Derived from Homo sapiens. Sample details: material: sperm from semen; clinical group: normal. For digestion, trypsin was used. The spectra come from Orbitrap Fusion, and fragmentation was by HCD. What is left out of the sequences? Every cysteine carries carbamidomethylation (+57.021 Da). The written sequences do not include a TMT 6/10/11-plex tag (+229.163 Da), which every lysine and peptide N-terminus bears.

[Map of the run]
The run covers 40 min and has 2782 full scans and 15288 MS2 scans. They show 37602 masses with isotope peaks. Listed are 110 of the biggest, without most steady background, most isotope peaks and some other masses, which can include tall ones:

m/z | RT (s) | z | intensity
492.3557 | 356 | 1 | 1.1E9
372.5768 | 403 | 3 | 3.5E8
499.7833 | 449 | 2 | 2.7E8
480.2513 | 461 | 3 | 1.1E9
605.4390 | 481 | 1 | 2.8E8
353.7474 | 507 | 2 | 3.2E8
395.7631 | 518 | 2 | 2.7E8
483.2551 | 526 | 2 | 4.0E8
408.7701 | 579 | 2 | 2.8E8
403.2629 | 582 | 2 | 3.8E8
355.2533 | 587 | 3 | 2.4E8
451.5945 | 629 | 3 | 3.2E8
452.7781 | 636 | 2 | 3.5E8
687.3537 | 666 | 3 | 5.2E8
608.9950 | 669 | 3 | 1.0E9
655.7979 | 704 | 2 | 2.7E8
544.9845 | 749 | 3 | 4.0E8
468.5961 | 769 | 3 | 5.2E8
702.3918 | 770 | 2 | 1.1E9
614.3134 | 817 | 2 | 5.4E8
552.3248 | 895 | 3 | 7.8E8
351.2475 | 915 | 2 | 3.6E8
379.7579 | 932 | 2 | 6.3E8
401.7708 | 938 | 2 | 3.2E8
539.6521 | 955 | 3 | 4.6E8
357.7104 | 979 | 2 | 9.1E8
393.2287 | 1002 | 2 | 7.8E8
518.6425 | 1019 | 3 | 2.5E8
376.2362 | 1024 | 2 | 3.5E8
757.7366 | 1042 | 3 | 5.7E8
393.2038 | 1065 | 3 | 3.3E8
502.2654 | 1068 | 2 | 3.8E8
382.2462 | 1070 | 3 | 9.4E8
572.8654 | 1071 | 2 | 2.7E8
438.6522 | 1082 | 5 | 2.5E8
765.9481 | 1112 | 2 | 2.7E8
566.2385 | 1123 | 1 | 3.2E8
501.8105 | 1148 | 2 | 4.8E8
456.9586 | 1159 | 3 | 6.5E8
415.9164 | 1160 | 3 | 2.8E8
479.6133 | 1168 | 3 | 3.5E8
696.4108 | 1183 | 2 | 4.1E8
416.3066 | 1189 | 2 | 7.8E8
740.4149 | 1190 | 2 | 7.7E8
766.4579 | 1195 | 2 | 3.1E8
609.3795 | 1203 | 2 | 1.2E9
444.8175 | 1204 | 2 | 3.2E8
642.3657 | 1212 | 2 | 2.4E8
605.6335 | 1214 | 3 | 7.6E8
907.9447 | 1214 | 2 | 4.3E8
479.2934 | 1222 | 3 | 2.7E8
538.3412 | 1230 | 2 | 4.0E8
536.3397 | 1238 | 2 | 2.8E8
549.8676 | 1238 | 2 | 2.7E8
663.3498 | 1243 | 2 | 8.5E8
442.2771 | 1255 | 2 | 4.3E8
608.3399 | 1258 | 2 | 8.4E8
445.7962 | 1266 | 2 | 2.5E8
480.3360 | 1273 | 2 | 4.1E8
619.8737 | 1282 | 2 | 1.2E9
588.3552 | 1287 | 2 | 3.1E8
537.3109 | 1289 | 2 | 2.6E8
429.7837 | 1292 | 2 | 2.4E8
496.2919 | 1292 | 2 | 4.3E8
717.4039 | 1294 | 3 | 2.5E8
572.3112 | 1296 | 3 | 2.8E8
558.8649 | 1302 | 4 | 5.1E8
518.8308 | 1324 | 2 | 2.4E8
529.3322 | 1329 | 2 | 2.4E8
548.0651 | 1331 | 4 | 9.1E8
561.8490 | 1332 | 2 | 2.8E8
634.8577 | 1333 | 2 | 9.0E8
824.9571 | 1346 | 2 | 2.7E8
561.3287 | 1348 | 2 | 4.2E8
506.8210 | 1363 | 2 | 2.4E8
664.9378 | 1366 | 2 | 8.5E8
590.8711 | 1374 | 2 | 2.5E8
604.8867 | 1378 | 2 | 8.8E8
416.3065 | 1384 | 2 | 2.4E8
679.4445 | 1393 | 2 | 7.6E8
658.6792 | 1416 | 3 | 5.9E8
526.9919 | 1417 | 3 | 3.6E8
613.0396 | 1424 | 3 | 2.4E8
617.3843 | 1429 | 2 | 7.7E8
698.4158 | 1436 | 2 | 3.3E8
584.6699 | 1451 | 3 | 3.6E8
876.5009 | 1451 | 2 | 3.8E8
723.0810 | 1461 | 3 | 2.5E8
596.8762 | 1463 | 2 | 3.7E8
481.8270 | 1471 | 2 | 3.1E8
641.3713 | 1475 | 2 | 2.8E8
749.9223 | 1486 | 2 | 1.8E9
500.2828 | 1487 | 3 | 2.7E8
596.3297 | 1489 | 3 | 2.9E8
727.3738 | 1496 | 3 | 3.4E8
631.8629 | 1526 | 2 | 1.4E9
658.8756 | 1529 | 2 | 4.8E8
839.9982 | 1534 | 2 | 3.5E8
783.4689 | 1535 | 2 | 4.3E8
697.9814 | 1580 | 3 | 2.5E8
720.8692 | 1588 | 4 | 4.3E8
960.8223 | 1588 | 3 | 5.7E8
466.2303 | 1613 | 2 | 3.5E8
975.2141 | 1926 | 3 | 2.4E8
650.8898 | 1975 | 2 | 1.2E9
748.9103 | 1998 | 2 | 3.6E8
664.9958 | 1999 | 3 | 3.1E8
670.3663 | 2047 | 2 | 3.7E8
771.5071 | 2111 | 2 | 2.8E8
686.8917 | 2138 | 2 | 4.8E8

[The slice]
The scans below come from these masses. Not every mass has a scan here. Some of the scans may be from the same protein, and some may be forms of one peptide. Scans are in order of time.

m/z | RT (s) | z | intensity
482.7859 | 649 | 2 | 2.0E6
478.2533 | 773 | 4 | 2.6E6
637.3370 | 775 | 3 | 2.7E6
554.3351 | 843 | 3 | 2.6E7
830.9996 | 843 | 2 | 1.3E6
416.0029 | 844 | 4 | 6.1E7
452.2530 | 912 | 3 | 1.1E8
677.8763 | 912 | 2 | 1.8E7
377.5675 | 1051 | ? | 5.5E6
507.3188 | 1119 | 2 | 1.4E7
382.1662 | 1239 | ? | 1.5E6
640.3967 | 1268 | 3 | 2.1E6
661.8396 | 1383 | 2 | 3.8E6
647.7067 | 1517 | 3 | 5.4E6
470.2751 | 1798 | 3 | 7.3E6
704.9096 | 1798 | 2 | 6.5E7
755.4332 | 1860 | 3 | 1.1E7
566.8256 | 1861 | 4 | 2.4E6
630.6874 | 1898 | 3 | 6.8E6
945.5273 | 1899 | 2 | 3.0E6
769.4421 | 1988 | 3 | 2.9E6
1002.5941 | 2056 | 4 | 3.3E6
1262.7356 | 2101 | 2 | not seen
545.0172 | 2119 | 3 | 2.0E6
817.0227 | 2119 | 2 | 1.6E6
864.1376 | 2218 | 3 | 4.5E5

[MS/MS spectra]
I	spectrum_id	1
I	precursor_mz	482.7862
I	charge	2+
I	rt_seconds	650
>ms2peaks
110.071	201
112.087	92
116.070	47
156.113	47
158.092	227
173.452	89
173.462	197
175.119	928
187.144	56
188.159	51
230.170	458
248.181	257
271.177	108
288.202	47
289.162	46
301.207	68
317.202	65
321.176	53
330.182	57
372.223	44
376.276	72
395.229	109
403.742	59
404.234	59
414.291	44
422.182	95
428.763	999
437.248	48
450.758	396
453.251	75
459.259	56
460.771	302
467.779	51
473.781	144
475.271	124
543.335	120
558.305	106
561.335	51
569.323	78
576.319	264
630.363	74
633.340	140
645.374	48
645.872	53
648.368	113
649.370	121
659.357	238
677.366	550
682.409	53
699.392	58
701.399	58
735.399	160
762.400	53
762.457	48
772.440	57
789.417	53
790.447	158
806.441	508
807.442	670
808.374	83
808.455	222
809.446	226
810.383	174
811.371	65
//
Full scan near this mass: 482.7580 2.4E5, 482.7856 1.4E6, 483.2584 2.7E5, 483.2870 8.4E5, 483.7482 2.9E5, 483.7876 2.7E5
Labelled peaks: 112.087 [Imm-R-NH3], 158.092 [y1-NH3], 175.119 [y1], 230.170 [tag ion], 271.177 [y2-NH3], 288.202 [y2], 317.202 [b1], 372.223 [y3-NH3], 404.234 [b2], 473.781 [p-H2O++], 475.271 [b3], 558.305 [b4-H2O], 561.335 [y5], 576.319 [b4], 630.363 [y6-H2O], 648.368 [y6], 649.370 [a5], 659.357 [b5-H2O], 677.366 [b5], 762.457 [a6], 772.440 [b6-H2O], 790.447 [b6]
Match: SSATTLR
Chance of being right: 98%
Protein: Zinc finger ZZ-type and EF-hand domain-containing protein 1 (ZZEF1, O43149)

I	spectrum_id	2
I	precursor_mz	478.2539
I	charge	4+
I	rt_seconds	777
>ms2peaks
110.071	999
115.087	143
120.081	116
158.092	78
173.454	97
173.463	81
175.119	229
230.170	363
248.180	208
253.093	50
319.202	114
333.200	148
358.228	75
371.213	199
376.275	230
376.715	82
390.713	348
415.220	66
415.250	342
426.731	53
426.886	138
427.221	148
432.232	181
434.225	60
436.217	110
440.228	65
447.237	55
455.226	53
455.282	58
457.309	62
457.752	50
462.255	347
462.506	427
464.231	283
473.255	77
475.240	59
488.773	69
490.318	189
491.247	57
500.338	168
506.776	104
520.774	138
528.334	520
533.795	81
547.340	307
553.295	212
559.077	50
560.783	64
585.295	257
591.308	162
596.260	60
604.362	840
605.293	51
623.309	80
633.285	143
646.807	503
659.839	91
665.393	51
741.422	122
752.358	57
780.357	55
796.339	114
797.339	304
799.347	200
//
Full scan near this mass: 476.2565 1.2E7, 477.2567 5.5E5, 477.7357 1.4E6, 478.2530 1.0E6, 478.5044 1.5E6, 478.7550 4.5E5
Labelled peaks: 110.071 [Imm-H], 230.170 [tag ion], 253.093 [int HD], 333.200 [b4++], 358.228 [b1], 371.213 [y5++], 376.275 [y1], 390.713 [b5++], 415.250 [b2], 426.731 [y6-H2O++], 427.221 [y6-NH3++], 436.217 [b9+++], 455.226 [b10+++], 462.255 [p-CH4SO++++], 462.506 [p-CH4SO++++ isotope], 464.231 [b6++], 490.318 [y2], 500.338 [a3], 520.774 [b7++], 528.334 [b3], 547.340 [y3], 585.295 [b8++], 591.308 [y9-CH4SO++], 604.362 [y4], 623.309 [y9++], 665.393 [b4], 741.422 [y5]
Match: QGIHDM[Oxidation]LEHGGNK
Chance of being right: 99%
Protein: Parkin coregulated gene protein (PACRG, Q96M98)

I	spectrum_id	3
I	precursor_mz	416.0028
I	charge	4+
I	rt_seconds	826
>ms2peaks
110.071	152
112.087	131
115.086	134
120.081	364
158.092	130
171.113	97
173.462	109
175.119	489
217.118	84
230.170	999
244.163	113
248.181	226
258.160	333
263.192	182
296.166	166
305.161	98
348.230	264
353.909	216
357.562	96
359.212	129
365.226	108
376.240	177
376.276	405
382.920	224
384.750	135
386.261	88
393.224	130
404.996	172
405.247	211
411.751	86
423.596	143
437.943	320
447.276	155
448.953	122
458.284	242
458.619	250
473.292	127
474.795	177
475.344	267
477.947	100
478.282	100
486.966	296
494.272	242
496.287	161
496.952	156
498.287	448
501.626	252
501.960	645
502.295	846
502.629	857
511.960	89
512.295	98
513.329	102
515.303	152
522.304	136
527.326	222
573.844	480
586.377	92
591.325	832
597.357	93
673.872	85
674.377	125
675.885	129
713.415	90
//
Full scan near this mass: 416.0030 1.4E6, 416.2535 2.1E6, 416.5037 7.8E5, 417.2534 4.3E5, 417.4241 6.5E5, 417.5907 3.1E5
Labelled peaks: 112.087 [Imm-R-NH3], 120.081 [Imm-F], 158.092 [y1-NH3], 175.119 [y1], 230.170 [tag ion], 258.160 [b2++], 296.166 [y5++], 305.161 [y2-NH3], 357.562 [b5+++], 359.212 [b1], 393.224 [y3], 411.751 [p-NH3++++], 423.596 [b7+++], 447.276 [b8+++], 474.795 [y6++], 494.272 [y4], 498.287 [b2-NH3], 527.326 [b5-NH3++], 573.844 [y8++], 591.325 [y5], 713.415 [b4]
Match: ERPTKPTAFR
Chance of being right: 99%
Protein: Parkin coregulated gene protein (PACRG, Q96M98)

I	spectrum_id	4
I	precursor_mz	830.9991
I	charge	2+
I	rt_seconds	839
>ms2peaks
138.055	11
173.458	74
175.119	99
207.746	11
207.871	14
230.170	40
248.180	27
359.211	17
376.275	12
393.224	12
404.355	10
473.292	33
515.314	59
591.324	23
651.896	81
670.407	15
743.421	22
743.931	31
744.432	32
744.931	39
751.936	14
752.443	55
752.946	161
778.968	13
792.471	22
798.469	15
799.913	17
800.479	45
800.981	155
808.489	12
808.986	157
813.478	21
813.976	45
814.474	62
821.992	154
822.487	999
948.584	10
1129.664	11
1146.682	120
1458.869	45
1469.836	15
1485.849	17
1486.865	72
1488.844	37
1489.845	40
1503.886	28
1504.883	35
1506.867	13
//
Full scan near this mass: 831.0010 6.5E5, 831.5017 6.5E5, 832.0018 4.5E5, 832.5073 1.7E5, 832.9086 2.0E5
The same neutral mass as scan 3, at another charge and at about the same time. Shared peaks include that scan's b1, y1, y3 and y5.
Labelled peaks: 175.119 [y1], 230.170 [tag ion], 359.211 [b1], 393.224 [y3], 515.314 [b2], 591.324 [y5], 651.896 [y9++], 670.407 [b8++], 821.992 [p-H2O++], 822.487 [p-NH3++], 948.584 [y6], 1129.664 [y8-NH3], 1146.682 [y8], 1469.836 [b9-NH3], 1486.865 [b9]
Match: ERPTKPTAFR
Chance of being right: 99%
Protein: Parkin coregulated gene protein (PACRG, Q96M98)

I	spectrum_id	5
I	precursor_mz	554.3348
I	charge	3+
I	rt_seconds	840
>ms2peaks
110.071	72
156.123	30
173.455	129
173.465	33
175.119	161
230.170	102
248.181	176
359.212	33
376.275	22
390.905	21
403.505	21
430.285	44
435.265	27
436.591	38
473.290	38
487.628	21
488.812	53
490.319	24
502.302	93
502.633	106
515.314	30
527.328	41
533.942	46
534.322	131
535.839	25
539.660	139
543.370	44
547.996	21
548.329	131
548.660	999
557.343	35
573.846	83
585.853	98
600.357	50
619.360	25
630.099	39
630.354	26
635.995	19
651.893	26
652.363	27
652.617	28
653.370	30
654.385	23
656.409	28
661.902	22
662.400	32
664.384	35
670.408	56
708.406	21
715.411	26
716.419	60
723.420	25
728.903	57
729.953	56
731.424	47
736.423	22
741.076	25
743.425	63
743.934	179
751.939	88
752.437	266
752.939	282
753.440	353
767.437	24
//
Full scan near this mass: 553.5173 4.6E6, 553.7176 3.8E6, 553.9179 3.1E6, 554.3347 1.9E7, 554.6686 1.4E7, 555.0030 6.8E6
The same neutral mass as scan 3, in a different charge state and at about the same time. Recurring here: scan 3's b1, y1 and y8++.
Labelled peaks: 175.119 [y1], 230.170 [tag ion], 359.212 [b1], 515.314 [b2], 527.328 [b5-NH3++], 535.839 [b5++], 548.329 [p-H2O+++], 548.660 [p-NH3+++], 573.846 [y8++], 651.893 [y9++], 670.408 [b8++]
Match: ERPTKPTAFR
Chance of being right: 95%
Protein: Parkin coregulated gene protein (PACRG, Q96M98)

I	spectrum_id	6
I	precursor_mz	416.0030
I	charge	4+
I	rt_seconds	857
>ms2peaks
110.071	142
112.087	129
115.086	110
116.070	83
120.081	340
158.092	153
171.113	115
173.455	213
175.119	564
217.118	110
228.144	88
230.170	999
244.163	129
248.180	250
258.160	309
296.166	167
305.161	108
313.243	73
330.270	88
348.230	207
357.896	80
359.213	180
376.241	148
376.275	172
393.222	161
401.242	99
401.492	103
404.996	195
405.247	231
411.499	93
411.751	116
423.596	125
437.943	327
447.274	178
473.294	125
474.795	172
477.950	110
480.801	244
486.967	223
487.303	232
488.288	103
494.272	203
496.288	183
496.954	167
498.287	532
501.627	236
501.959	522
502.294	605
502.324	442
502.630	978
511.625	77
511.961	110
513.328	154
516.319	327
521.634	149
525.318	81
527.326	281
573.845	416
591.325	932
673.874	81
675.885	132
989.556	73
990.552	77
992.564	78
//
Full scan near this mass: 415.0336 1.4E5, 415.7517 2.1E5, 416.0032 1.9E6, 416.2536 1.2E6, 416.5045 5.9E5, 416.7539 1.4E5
The same neutral mass as scan 5, at another charge and at about the same time. The peaks in common include scan 5's b1, y1 and y8++.
Labelled peaks: 112.087 [Imm-R-NH3], 120.081 [Imm-F], 158.092 [y1-NH3], 175.119 [y1], 230.170 [tag ion], 258.160 [b2++], 296.166 [y5++], 305.161 [y2-NH3], 359.213 [b1], 393.222 [y3], 411.499 [p-H2O++++], 411.751 [p-H2O++++ isotope], 423.596 [b7+++], 447.274 [b8+++], 474.795 [y6++], 494.272 [y4], 498.287 [b2-NH3], 516.319 [y7-H2O++], 525.318 [y7++], 527.326 [b5-NH3++], 573.845 [y8++], 591.325 [y5]
Match: ERPTKPTAFR
Chance of being right: 99%
Protein: Parkin coregulated gene protein (PACRG, Q96M98)

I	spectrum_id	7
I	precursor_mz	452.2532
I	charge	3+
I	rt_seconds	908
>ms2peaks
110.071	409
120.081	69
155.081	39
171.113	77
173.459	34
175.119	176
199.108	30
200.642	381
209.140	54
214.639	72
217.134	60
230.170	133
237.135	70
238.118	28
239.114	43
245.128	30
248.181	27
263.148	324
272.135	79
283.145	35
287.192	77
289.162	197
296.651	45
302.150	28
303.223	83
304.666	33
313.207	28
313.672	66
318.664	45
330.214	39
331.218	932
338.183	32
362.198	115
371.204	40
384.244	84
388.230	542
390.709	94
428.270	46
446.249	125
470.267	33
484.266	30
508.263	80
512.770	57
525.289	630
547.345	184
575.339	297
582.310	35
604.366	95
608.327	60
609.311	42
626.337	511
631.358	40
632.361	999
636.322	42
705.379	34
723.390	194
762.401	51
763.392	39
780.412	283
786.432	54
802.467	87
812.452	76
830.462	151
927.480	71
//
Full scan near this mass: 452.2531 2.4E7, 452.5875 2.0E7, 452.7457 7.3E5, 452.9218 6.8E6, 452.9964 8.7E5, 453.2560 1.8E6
Labelled peaks: 110.071 [Imm-H], 120.081 [Imm-F], 155.081 [int GP], 171.113 [int PT-CO], 175.119 [y1], 199.108 [int PT], 209.140 [int HV-CO], 217.134 [int PF-CO], 230.170 [tag ion], 237.135 [int HV], 239.114 [int TH], 245.128 [int PF], 263.148 [y4++], 272.135 [y2-NH3], 289.162 [y2], 302.150 [int PFG], 303.223 [a1], 304.666 [y5-H2O++], 313.672 [y5++], 331.218 [b1], 338.183 [int THV], 362.198 [y6++], 371.204 [y3-NH3], 388.230 [y3], 390.709 [y7++], 428.270 [b2], 446.249 [p-H2O+++], 484.266 [b7++], 508.263 [y4-NH3], 512.770 [y9++], 525.289 [y4], 547.345 [a3], 575.339 [b3], 582.310 [b9-NH3++], 604.366 [a4], 608.327 [y5-H2O], 609.311 [y5-NH3], 626.337 [y5], 632.361 [b4], 705.379 [y6-H2O], 723.390 [y6], 762.401 [y7-H2O], 763.392 [y7-NH3], 780.412 [y7], 802.467 [a6], 812.452 [b6-H2O], 830.462 [b6], 927.480 [y8]
Match: TPFGPTHVNR
Chance of being right: 99%
Protein: Radial spoke head protein 9 homolog (RSPH9, Q9H1X1)

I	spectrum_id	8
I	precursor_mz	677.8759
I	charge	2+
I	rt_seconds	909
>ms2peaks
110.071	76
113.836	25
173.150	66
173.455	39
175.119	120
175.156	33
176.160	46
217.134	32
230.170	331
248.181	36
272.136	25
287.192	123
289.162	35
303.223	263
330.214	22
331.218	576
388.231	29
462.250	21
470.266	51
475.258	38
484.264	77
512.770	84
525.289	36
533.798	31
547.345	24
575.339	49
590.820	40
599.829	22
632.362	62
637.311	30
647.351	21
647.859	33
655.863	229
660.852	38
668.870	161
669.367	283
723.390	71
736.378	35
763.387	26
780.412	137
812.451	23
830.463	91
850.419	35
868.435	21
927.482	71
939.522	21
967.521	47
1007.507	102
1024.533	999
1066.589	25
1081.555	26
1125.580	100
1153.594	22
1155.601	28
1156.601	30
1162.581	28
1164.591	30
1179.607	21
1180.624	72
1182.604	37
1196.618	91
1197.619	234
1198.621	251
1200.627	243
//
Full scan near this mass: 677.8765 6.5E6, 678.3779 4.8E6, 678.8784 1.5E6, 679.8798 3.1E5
The same neutral mass as scan 7, in a different charge state and at about the same time. The peaks in common include scan 7's y1, y2, y3, y4, y6, y7, y8 and y9++.
Labelled peaks: 110.071 [Imm-H], 175.119 [y1], 230.170 [tag ion], 272.136 [y2-NH3], 289.162 [y2], 303.223 [a1], 331.218 [b1], 388.231 [y3], 475.258 [b7-H2O++], 484.264 [b7++], 512.770 [y9++], 525.289 [y4], 533.798 [b8++], 547.345 [a3], 575.339 [b3], 590.820 [b9++], 632.362 [b4], 637.311 [int PFGPTH], 668.870 [p-H2O++], 669.367 [p-NH3++], 723.390 [y6], 763.387 [y7-NH3], 780.412 [y7], 812.451 [b6-H2O], 830.463 [b6], 927.482 [y8], 939.522 [a7], 967.521 [b7], 1007.507 [y9-NH3], 1024.533 [y9], 1066.589 [b8], 1180.624 [b9]
Match: TPFGPTHVNR
Chance of being right: 99%
Protein: Radial spoke head protein 9 homolog (RSPH9, Q9H1X1)

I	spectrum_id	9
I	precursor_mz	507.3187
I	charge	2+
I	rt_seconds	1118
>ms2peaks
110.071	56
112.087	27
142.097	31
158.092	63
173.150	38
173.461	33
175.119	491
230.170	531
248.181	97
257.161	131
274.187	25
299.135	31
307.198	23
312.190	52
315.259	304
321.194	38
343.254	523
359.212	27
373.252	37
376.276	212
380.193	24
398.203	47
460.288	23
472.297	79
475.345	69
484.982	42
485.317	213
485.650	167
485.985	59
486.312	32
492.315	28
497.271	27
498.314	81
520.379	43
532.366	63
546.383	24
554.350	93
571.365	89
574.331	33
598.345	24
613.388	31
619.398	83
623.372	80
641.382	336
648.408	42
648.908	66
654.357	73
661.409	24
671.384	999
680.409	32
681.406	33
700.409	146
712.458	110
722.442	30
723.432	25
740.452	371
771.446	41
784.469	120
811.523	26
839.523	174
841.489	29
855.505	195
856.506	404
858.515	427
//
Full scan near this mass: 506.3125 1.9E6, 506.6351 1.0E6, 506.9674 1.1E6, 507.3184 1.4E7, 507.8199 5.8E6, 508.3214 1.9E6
Labelled peaks: 112.087 [Imm-R-NH3], 158.092 [y1-NH3], 175.119 [y1], 230.170 [tag ion], 257.161 [y2-NH3], 274.187 [y2], 299.135 [int PNS], 315.259 [a1], 343.254 [b1], 373.252 [y3], 398.203 [int PNSV], 460.288 [y4], 497.271 [int PNSVV], 498.314 [p-H2O++], 554.350 [b3], 574.331 [y5], 613.388 [a4], 623.372 [b4-H2O], 641.382 [b4], 654.357 [y6-NH3], 671.384 [y6], 712.458 [a5], 722.442 [b5-H2O], 740.452 [b5], 811.523 [a6], 839.523 [b6]
Match: LPNSVVR
Chance of being right: 99%
Protein: Proteasome activator complex subunit 4 (PSME4, Q14997)
Probable co-eluting peptide: EIVEAQSGVK, 3+, precursor 506.64. Ions: 376.276 [y1], 472.297 [b2], 475.345 [y2], 532.366 [y3], 571.365 [b3], 619.398 [y4], 700.409 [b4], 771.446 [b5]

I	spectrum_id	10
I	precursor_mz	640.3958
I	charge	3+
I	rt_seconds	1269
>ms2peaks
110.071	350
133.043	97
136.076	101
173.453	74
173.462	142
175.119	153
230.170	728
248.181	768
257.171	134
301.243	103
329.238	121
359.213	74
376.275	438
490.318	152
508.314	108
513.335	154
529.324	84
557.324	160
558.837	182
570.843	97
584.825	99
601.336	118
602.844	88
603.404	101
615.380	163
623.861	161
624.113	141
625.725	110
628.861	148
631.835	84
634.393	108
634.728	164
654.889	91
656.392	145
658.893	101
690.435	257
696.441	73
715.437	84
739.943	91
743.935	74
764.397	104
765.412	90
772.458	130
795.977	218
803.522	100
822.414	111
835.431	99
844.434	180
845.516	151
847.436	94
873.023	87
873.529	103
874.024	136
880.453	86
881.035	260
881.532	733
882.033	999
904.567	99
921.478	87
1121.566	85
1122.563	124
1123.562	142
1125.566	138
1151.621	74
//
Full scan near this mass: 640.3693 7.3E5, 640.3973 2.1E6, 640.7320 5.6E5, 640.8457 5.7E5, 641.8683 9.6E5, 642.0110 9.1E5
Labelled peaks: 230.170 [tag ion], 301.243 [a1], 329.238 [b1], 376.275 [y1], 490.318 [y2], 508.314 [b5++], 529.324 [b3], 558.837 [b6++], 603.404 [y3], 615.380 [b7++], 634.393 [p-H2O+++], 634.728 [p-NH3+++], 658.893 [b8++], 690.435 [y4], 715.437 [b9++], 772.458 [b10++], 795.977 [y10++], 803.522 [y5], 904.567 [y6]
Match: VAEKETLSLNK
Chance of being right: 99%
Protein: Parkin coregulated gene protein (PACRG, Q96M98)

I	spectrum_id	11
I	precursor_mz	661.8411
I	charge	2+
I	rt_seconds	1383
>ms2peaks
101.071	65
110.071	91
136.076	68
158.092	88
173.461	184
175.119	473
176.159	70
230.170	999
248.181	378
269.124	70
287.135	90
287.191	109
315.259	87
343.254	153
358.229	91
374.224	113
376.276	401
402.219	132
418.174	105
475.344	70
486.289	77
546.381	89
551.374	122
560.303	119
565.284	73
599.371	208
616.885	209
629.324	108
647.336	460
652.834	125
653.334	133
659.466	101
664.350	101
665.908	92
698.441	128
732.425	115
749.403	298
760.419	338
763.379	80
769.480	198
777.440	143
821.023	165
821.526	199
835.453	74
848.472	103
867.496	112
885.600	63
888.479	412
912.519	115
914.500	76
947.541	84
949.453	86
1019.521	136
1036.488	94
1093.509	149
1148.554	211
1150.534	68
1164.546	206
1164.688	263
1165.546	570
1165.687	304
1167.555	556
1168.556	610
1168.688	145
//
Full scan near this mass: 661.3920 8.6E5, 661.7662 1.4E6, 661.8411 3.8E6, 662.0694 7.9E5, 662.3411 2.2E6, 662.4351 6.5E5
Labelled peaks: 101.071 [Imm-Q], 158.092 [y1-NH3], 175.119 [y1], 230.170 [tag ion], 287.135 [y2-NH3], 287.191 [b1], 374.224 [b2], 418.174 [y3-NH3], 560.303 [b3], 629.324 [b4-H2O], 647.336 [b4], 652.834 [p-H2O++], 653.334 [p-H2O++ isotope], 732.425 [a5], 760.419 [b5], 763.379 [y6], 888.479 [b6], 949.453 [y7], 1019.521 [b7], 1036.488 [y8], 1148.554 [b8]
Match: GSWSIQMER
Chance of being right: 99%
Protein: Radial spoke head protein 9 homolog (RSPH9, Q9H1X1)

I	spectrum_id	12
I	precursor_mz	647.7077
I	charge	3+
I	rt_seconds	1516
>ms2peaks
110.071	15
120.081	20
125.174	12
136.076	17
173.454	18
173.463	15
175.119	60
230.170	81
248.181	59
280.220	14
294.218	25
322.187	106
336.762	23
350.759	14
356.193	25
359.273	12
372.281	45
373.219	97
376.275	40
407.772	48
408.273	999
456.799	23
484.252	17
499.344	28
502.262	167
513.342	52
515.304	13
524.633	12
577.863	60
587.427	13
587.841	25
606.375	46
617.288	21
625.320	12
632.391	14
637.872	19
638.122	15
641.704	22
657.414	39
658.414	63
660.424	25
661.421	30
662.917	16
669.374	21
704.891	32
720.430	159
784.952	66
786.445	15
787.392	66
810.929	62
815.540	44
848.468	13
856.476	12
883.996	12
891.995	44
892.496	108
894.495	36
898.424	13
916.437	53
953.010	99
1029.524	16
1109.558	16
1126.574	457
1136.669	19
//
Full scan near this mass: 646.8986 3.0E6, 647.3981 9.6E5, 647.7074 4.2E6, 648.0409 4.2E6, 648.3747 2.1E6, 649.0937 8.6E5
Labelled peaks: 175.119 [y1], 230.170 [tag ion], 294.218 [b1++], 350.759 [b2++], 356.193 [y3-NH3], 373.219 [y3], 408.273 [b3++], 456.799 [b4++], 484.252 [y4-H2O], 502.262 [y4], 513.342 [b5++], 577.863 [b6++], 587.427 [b1], 606.375 [b7++], 617.288 [y5], 625.320 [int PLEGLD], 641.704 [p-H2O+++], 662.917 [b8++], 720.430 [b9++], 784.952 [b10++], 787.392 [y7], 815.540 [b3], 883.996 [b12++], 898.424 [y8-H2O], 916.437 [y8], 1029.524 [y9], 1126.574 [y10]
Match: KLDPLEGLDEPTR
Chance of being right: 99%
Protein: Zinc finger ZZ-type and EF-hand domain-containing protein 1 (ZZEF1, O43149)

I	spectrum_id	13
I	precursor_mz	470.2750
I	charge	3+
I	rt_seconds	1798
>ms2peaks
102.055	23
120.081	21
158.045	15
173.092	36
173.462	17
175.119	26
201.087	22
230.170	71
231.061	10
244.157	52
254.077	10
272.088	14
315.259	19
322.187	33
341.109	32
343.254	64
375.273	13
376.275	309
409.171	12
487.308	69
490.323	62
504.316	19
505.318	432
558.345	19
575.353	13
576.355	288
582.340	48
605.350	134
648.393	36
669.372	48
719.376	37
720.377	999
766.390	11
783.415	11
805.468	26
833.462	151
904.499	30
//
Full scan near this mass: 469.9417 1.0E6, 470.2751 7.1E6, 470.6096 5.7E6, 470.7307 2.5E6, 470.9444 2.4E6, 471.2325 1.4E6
Labelled peaks: 102.055 [Imm-E], 120.081 [Imm-F], 173.092 [int AE-CO], 201.087 [int AE], 230.170 [tag ion], 231.061 [int DD], 244.157 [y2-H2O++], 315.259 [a1], 343.254 [b1], 376.275 [y1], 487.308 [y2-H2O], 490.323 [b2], 505.318 [y2], 558.345 [y3-H2O], 576.355 [y3], 605.350 [b3], 720.377 [b4], 805.468 [a5], 833.462 [b5], 904.499 [b6]
Match: LFDDLAEK
Chance of being right: 99%
Protein: Proteasome activator complex subunit 4 (PSME4, Q14997)

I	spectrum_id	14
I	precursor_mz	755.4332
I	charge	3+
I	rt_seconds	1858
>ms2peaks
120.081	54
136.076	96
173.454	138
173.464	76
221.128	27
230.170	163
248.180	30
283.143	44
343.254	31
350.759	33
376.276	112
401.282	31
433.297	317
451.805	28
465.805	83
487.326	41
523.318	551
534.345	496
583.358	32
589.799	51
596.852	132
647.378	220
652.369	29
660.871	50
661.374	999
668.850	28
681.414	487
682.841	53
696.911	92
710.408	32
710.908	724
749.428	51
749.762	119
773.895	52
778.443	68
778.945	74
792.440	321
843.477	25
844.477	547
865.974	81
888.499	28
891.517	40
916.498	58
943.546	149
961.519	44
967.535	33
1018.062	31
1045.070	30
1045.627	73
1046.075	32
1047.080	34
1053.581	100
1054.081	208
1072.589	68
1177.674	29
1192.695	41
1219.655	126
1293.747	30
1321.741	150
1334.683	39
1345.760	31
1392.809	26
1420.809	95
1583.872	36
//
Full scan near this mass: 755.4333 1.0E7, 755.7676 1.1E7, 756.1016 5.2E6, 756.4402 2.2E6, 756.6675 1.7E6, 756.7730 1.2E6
Labelled peaks: 120.081 [Imm-F], 136.076 [Imm-Y], 230.170 [tag ion], 343.254 [b1], 350.759 [b2++], 376.276 [y1], 401.282 [b3++], 433.297 [y2], 465.805 [b4++], 523.318 [b5++], 534.345 [y3], 596.852 [b6++], 652.369 [b7-H2O++], 661.374 [b7++], 681.414 [y4], 710.908 [b8++], 749.428 [p-H2O+++], 749.762 [p-NH3+++], 792.440 [b9++], 844.477 [y5], 865.974 [b10++], 916.498 [b11++], 943.546 [y6], 961.519 [y12++], 1045.627 [b5], 1072.589 [y7], 1192.695 [b6], 1219.655 [y8], 1293.747 [a7], 1321.741 [b7], 1334.683 [y9], 1392.809 [a8], 1420.809 [b8], 1583.872 [b9]
Match: LKTEDFEVYFTGK
Chance of being right: 99%
Protein: Cilia- and flagella-associated protein 299 (CFAP299, Q6V702)

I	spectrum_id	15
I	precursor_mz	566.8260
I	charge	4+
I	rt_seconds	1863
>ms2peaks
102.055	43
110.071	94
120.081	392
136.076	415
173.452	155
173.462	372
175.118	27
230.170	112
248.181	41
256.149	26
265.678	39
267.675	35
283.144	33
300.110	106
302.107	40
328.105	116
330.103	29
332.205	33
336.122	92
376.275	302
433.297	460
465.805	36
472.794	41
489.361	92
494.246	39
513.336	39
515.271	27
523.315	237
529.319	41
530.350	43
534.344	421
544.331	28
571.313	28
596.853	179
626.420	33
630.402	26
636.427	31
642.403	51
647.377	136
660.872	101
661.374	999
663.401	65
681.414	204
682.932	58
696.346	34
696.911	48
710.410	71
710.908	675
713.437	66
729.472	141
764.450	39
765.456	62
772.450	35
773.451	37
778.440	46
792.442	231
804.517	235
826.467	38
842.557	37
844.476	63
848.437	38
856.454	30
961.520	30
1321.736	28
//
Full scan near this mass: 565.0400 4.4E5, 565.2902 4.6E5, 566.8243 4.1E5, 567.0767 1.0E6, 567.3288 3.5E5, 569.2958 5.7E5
The same neutral mass as scan 14, in a different charge state and at about the same time. The peaks in common include scan 14's b8++, b9++, y1, y2, y3, y4, y5 and y12++.
Labelled peaks: 102.055 [Imm-E], 120.081 [Imm-F], 136.076 [Imm-Y], 230.170 [tag ion], 267.675 [y3++], 332.205 [y4-H2O++], 376.275 [y1], 433.297 [y2], 465.805 [b4++], 523.315 [b5++], 534.344 [y3], 596.853 [b6++], 661.374 [b7++], 663.401 [y4-H2O], 681.414 [y4], 710.908 [b8++], 792.442 [b9++], 826.467 [y5-H2O], 844.476 [y5], 961.520 [y12++], 1321.736 [b7]
Match: LKTEDFEVYFTGK
Chance of being right: 99%
Protein: Cilia- and flagella-associated protein 299 (CFAP299, Q6V702)

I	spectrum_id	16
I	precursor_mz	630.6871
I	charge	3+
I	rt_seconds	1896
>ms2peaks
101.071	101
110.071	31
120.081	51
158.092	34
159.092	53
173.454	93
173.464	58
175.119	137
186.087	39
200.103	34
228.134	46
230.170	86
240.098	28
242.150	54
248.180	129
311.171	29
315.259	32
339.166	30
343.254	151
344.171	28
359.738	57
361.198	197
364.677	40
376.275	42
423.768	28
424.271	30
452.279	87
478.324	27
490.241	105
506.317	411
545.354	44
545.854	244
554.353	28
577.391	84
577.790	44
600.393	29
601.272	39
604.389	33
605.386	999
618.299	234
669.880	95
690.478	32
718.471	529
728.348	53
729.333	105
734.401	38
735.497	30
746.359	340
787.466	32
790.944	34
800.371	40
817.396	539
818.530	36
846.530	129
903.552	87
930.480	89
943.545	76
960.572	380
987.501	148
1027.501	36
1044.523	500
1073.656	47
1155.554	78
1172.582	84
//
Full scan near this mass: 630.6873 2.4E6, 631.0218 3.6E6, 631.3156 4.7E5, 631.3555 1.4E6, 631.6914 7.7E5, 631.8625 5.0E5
Labelled peaks: 101.071 [Imm-Q], 158.092 [y1-NH3], 159.092 [Imm-W], 175.119 [y1], 186.087 [int QG], 200.103 [int AQ], 228.134 [int GGL], 230.170 [tag ion], 242.150 [int LQ], 315.259 [a1], 343.254 [b1], 344.171 [y2-NH3], 361.198 [y2], 364.677 [y5-H2O++], 478.324 [a2], 490.241 [y3], 506.317 [b2], 577.391 [a3], 577.790 [y10-H2O++], 601.272 [y4-NH3], 605.386 [b3], 618.299 [y4], 690.478 [a4], 718.471 [b4], 728.348 [y5-H2O], 729.333 [y5-NH3], 746.359 [y5], 800.371 [y6-NH3], 817.396 [y6], 818.530 [a5], 846.530 [b5], 903.552 [b6], 930.480 [y7], 943.545 [b7-NH3], 960.572 [b7], 987.501 [y8], 1027.501 [y9-NH3], 1044.523 [y9], 1073.656 [b8], 1155.554 [y10-NH3], 1172.582 [y10]
Match: LYVLQGGLAQQEWR
Chance of being right: 99%
Protein: Proteasome activator complex subunit 4 (PSME4, Q14997)

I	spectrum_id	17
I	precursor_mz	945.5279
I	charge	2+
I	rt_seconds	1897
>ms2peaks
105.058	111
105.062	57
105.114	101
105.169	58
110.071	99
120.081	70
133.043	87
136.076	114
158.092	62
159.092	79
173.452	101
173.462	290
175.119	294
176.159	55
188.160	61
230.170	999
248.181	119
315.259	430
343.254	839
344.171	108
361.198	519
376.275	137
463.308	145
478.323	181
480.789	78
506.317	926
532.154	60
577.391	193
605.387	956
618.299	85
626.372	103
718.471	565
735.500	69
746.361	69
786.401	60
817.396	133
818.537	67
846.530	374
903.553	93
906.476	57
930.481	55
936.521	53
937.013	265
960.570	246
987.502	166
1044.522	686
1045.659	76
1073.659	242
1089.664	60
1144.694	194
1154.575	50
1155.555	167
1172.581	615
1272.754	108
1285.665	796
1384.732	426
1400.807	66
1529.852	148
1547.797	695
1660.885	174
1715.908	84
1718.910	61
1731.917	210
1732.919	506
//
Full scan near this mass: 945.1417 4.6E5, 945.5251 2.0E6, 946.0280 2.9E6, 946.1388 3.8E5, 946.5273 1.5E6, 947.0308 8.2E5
The same neutral mass as scan 16, at another charge and at about the same time. Shared peaks include scan 16's y2, y4, y5, y6, y7, y8, y9 and y10.
Labelled peaks: 136.076 [Imm-Y], 158.092 [y1-NH3], 159.092 [Imm-W], 175.119 [y1], 230.170 [tag ion], 315.259 [a1], 343.254 [b1], 344.171 [y2-NH3], 361.198 [y2], 478.323 [a2], 506.317 [b2], 577.391 [a3], 605.387 [b3], 618.299 [y4], 718.471 [b4], 746.361 [y5], 817.396 [y6], 818.537 [a5], 846.530 [b5], 903.553 [b6], 930.481 [y7], 936.521 [p-H2O++], 937.013 [p-NH3++], 960.570 [b7], 987.502 [y8], 1044.522 [y9], 1045.659 [a8], 1073.659 [b8], 1144.694 [b9], 1154.575 [y10-H2O], 1155.555 [y10-NH3], 1172.581 [y10], 1272.754 [b10], 1285.665 [y11], 1384.732 [y12], 1400.807 [b11], 1529.852 [b12], 1547.797 [y13]
Match: LYVLQGGLAQQEWR
Chance of being right: 99%
Protein: Proteasome activator complex subunit 4 (PSME4, Q14997)

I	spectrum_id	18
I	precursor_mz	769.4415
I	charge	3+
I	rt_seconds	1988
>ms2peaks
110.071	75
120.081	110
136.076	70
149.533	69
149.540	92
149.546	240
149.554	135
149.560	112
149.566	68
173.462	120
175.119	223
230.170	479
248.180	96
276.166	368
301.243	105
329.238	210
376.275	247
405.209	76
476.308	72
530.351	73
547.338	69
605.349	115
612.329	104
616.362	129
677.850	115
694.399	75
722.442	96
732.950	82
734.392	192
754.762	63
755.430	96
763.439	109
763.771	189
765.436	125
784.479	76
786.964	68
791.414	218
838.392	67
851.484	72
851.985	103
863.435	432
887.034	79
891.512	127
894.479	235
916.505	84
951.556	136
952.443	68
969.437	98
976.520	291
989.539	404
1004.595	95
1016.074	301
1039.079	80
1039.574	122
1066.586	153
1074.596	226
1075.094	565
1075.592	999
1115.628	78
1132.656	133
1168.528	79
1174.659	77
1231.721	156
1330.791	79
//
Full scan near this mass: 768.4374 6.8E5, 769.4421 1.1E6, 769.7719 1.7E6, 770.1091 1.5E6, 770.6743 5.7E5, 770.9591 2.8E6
Labelled peaks: 120.081 [Imm-F], 175.119 [y1], 230.170 [tag ion], 276.166 [y2], 301.243 [a1], 329.238 [b1], 405.209 [y3], 476.308 [b2], 605.349 [b3], 616.362 [y8++], 722.442 [y10++], 734.392 [b4], 763.439 [p-H2O+++], 763.771 [p-NH3+++], 786.964 [y11++], 851.484 [y12++], 851.985 [y12++ isotope], 863.435 [b5], 887.034 [b11++], 891.512 [y5], 951.556 [b12++], 976.520 [b6], 989.539 [y14++], 1004.595 [y6], 1016.074 [b13++], 1075.592 [b7], 1115.628 [y7-NH3], 1132.656 [y7], 1174.659 [b8], 1231.721 [y8], 1330.791 [y9]
Match: VFEEEIVVQIKEETR
Chance of being right: 99%
Protein: Radial spoke head protein 9 homolog (RSPH9, Q9H1X1)

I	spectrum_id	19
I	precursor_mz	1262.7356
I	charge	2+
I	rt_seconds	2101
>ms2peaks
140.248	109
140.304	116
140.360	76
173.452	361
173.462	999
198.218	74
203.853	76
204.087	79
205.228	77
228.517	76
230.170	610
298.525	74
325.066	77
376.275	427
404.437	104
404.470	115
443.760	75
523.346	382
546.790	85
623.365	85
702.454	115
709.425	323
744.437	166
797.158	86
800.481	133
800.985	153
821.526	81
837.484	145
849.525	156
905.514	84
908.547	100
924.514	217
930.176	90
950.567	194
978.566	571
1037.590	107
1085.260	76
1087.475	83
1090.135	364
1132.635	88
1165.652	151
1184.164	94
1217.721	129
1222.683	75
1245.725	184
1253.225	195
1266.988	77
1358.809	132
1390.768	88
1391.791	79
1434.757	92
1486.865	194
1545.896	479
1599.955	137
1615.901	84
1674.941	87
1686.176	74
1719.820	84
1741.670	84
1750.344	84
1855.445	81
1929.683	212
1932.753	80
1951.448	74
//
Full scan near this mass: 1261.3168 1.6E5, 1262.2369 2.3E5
Labelled peaks: 230.170 [tag ion], 376.275 [y1], 523.346 [y2], 623.365 [b7++], 702.454 [b2], 709.425 [y3], 800.481 [b10++], 800.985 [b10++ isotope], 821.526 [a3], 837.484 [y4], 849.525 [b3], 924.514 [y5], 950.567 [a4], 978.566 [b4], 1037.590 [y6], 1090.135 [y14++], 1132.635 [b6], 1165.652 [y7], 1217.721 [a7], 1245.725 [b7], 1253.225 [p-H2O++], 1358.809 [b8], 1486.865 [b9], 1545.896 [y11], 1599.955 [b10], 1674.941 [y12]
Match: DKFEPGILQLSQWFK as its M+1 isotope
Chance of being right: 99%
Protein: Prostaglandin reductase 2 (PTGR2, Q8N8N7)

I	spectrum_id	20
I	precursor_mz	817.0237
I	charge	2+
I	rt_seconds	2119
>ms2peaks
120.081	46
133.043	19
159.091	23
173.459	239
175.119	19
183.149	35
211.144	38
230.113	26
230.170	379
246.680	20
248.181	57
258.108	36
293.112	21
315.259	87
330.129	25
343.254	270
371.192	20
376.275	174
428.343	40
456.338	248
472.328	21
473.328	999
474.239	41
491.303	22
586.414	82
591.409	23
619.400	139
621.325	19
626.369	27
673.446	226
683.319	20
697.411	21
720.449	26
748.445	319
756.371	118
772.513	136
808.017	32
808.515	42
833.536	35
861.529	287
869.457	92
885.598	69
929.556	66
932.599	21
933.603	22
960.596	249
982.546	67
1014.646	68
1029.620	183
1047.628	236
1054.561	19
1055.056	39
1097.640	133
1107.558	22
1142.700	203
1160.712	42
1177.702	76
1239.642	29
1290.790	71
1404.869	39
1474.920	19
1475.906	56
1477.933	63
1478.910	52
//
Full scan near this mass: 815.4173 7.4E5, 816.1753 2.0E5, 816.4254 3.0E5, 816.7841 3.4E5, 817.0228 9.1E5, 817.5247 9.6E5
Labelled peaks: 183.149 [int IP-CO], 211.144 [int IP], 230.170 [tag ion], 293.112 [int YE], 315.259 [a1], 343.254 [b1], 376.275 [y1], 428.343 [a2], 456.338 [b2], 473.328 [y2], 586.414 [y3], 591.409 [a3], 619.400 [b3], 673.446 [y4], 720.449 [a4], 748.445 [b4], 772.513 [y5], 808.017 [p-H2O++], 808.515 [p-NH3++], 833.536 [a5], 861.529 [b5], 885.598 [y6], 932.599 [a6], 933.603 [a6 isotope], 960.596 [b6], 1014.646 [y7], 1029.620 [b7-H2O], 1047.628 [b7], 1142.700 [b8-H2O], 1160.712 [b8], 1177.702 [y8], 1290.790 [y9]
Match: LLYELVSIPK
Chance of being right: 99%
Protein: Proteasome activator complex subunit 4 (PSME4, Q14997)
Probable co-eluting peptide: EDPANILQELPAPLLDDK, 3+, precursor 817.13. Ions: 474.239 [b2], 491.303 [y2], 756.371 [b5], 869.457 [b6], 929.556 [y6], 982.546 [b7], 1097.640 [y8], 1239.642 [b9]

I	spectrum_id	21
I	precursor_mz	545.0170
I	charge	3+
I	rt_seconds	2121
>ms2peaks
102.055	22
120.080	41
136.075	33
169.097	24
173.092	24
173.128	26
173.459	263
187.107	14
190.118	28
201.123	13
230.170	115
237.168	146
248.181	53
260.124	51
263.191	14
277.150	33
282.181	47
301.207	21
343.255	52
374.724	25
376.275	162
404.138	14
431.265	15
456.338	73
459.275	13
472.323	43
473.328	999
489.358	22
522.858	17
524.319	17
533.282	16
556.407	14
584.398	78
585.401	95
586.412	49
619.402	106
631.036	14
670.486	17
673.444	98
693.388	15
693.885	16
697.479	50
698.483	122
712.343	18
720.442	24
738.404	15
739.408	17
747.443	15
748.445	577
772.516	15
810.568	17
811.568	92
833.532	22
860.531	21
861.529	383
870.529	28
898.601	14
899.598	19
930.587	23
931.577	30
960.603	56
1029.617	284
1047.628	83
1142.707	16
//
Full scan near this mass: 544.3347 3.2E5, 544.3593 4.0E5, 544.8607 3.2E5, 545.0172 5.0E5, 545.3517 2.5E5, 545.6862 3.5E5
Same neutral mass as scan 20, in a different charge state and at about the same time. The peaks in common include that scan's b5, b6, b7, y1, y2, y3, y4 and y5.
Labelled peaks: 102.055 [Imm-E], 136.075 [Imm-Y], 169.097 [int VS-H2O], 173.128 [int SI-CO], 187.107 [int VS], 201.123 [int SI], 230.170 [tag ion], 237.168 [y2++], 343.255 [b1], 376.275 [y1], 456.338 [b2], 473.328 [y2], 586.412 [y3], 619.402 [b3], 673.444 [y4], 748.445 [b4], 772.516 [y5], 833.532 [a5], 861.529 [b5], 960.603 [b6], 1029.617 [b7-H2O], 1047.628 [b7], 1142.707 [b8-H2O]
Match: LLYELVSIPK
Chance of being right: 99%
Protein: Proteasome activator complex subunit 4 (PSME4, Q14997)

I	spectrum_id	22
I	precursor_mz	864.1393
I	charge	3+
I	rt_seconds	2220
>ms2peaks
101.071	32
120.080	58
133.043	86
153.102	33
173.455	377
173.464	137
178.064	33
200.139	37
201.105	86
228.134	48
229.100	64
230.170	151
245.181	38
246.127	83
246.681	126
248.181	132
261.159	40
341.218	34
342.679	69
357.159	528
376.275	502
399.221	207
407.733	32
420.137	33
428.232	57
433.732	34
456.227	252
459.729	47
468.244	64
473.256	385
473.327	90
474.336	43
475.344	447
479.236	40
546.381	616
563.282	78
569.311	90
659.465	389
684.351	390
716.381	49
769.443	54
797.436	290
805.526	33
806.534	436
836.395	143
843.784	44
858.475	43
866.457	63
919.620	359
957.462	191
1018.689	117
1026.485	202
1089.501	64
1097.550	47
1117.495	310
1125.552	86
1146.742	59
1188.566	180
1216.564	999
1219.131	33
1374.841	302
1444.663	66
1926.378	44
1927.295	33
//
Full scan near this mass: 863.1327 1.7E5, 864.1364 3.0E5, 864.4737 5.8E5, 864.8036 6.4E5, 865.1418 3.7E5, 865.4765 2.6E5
Labelled peaks: 101.071 [Imm-Q], 120.080 [Imm-F], 133.043 [Imm-C(cam)], 200.139 [int NL-CO], 201.105 [int PM-CO], 228.134 [int NL], 229.100 [int PM], 230.170 [tag ion], 261.159 [int LF], 341.218 [int QVL], 357.159 [int CVP], 376.275 [y1], 420.137 [int CCV], 456.227 [int VPMQ], 473.256 [b3], 475.344 [y2], 546.381 [y3], 569.311 [int PMQVL], 659.465 [y4], 684.351 [b5], 716.381 [int PMQVLF], 769.443 [a6], 797.436 [b6], 806.534 [y5], 919.620 [y6], 957.462 [b7], 1018.689 [y7], 1089.501 [a8], 1117.495 [b8], 1146.742 [y8], 1188.566 [a9], 1216.564 [b9], 1374.841 [y10], 1444.663 [b11]
Match: GADPNLCCVPMQVLFLAVK
Chance of being right: 99%
Protein: Isoform 2 of Ankyrin repeat and MYND domain-containing protein 1 (ANKMY1, Q9P2S6-2) (or a close relative)

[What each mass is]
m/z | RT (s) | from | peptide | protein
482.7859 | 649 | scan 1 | SSATTLR | ZZEF1
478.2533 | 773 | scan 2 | QGIHDM[Oxidation]LEHGGNK | PACRG
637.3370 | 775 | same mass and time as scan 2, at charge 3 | QGIHDM[Oxidation]LEHGGNK | PACRG
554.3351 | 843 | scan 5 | ERPTKPTAFR | PACRG
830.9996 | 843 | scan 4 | ERPTKPTAFR | PACRG
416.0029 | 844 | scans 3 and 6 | ERPTKPTAFR | PACRG
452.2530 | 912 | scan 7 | TPFGPTHVNR | RSPH9
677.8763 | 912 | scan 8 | TPFGPTHVNR | RSPH9
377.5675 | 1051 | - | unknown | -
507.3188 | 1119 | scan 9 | LPNSVVR | PSME4
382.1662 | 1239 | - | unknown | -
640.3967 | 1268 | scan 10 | VAEKETLSLNK | PACRG
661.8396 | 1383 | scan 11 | GSWSIQMER | RSPH9
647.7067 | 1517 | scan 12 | KLDPLEGLDEPTR | ZZEF1
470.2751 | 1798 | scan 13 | LFDDLAEK | PSME4
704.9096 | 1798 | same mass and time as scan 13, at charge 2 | LFDDLAEK | PSME4
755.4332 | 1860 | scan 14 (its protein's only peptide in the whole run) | LKTEDFEVYFTGK | CFAP299 (rests on one peptide)
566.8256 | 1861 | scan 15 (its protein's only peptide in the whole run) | LKTEDFEVYFTGK | CFAP299 (rests on one peptide)
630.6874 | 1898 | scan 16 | LYVLQGGLAQQEWR | PSME4
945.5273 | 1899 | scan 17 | LYVLQGGLAQQEWR | PSME4
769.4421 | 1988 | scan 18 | VFEEEIVVQIKEETR | RSPH9
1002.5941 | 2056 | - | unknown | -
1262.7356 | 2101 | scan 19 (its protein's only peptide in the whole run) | DKFEPGILQLSQWFK as its M+1 isotope | PTGR2 (rests on one peptide)
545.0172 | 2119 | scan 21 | LLYELVSIPK | PSME4
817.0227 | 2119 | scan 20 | LLYELVSIPK | PSME4
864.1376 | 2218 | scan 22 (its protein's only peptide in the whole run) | GADPNLCCVPMQVLFLAVK | ANKMY1 (or a close relative) (rests on one peptide)

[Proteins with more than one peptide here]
- Scans 1 and 12: 2 peptides of Zinc finger ZZ-type and EF-hand domain-containing protein 1 (ZZEF1, O43149). These scans cover residues 1930-1936 and 2452-2464 of its 2961 residues.
- Scans 2, 3, 4, 5, 6 and 10: 3 peptides of Parkin coregulated gene protein (PACRG, Q96M98). These scans cover residues 2-12, 64-73 and 129-141 of its 296 residues.
- Scans 7, 8, 11 and 18: 3 peptides of Radial spoke head protein 9 homolog (RSPH9, Q9H1X1). These scans cover residues 125-139, 162-171 and 224-232 of its 276 residues.
- Scans 9, 13, 16, 17, 20 and 21: 4 peptides of Proteasome activator complex subunit 4 (PSME4, Q14997). These scans cover residues 101-110, 360-366, 1075-1082 and 1465-1478 of its 1843 residues.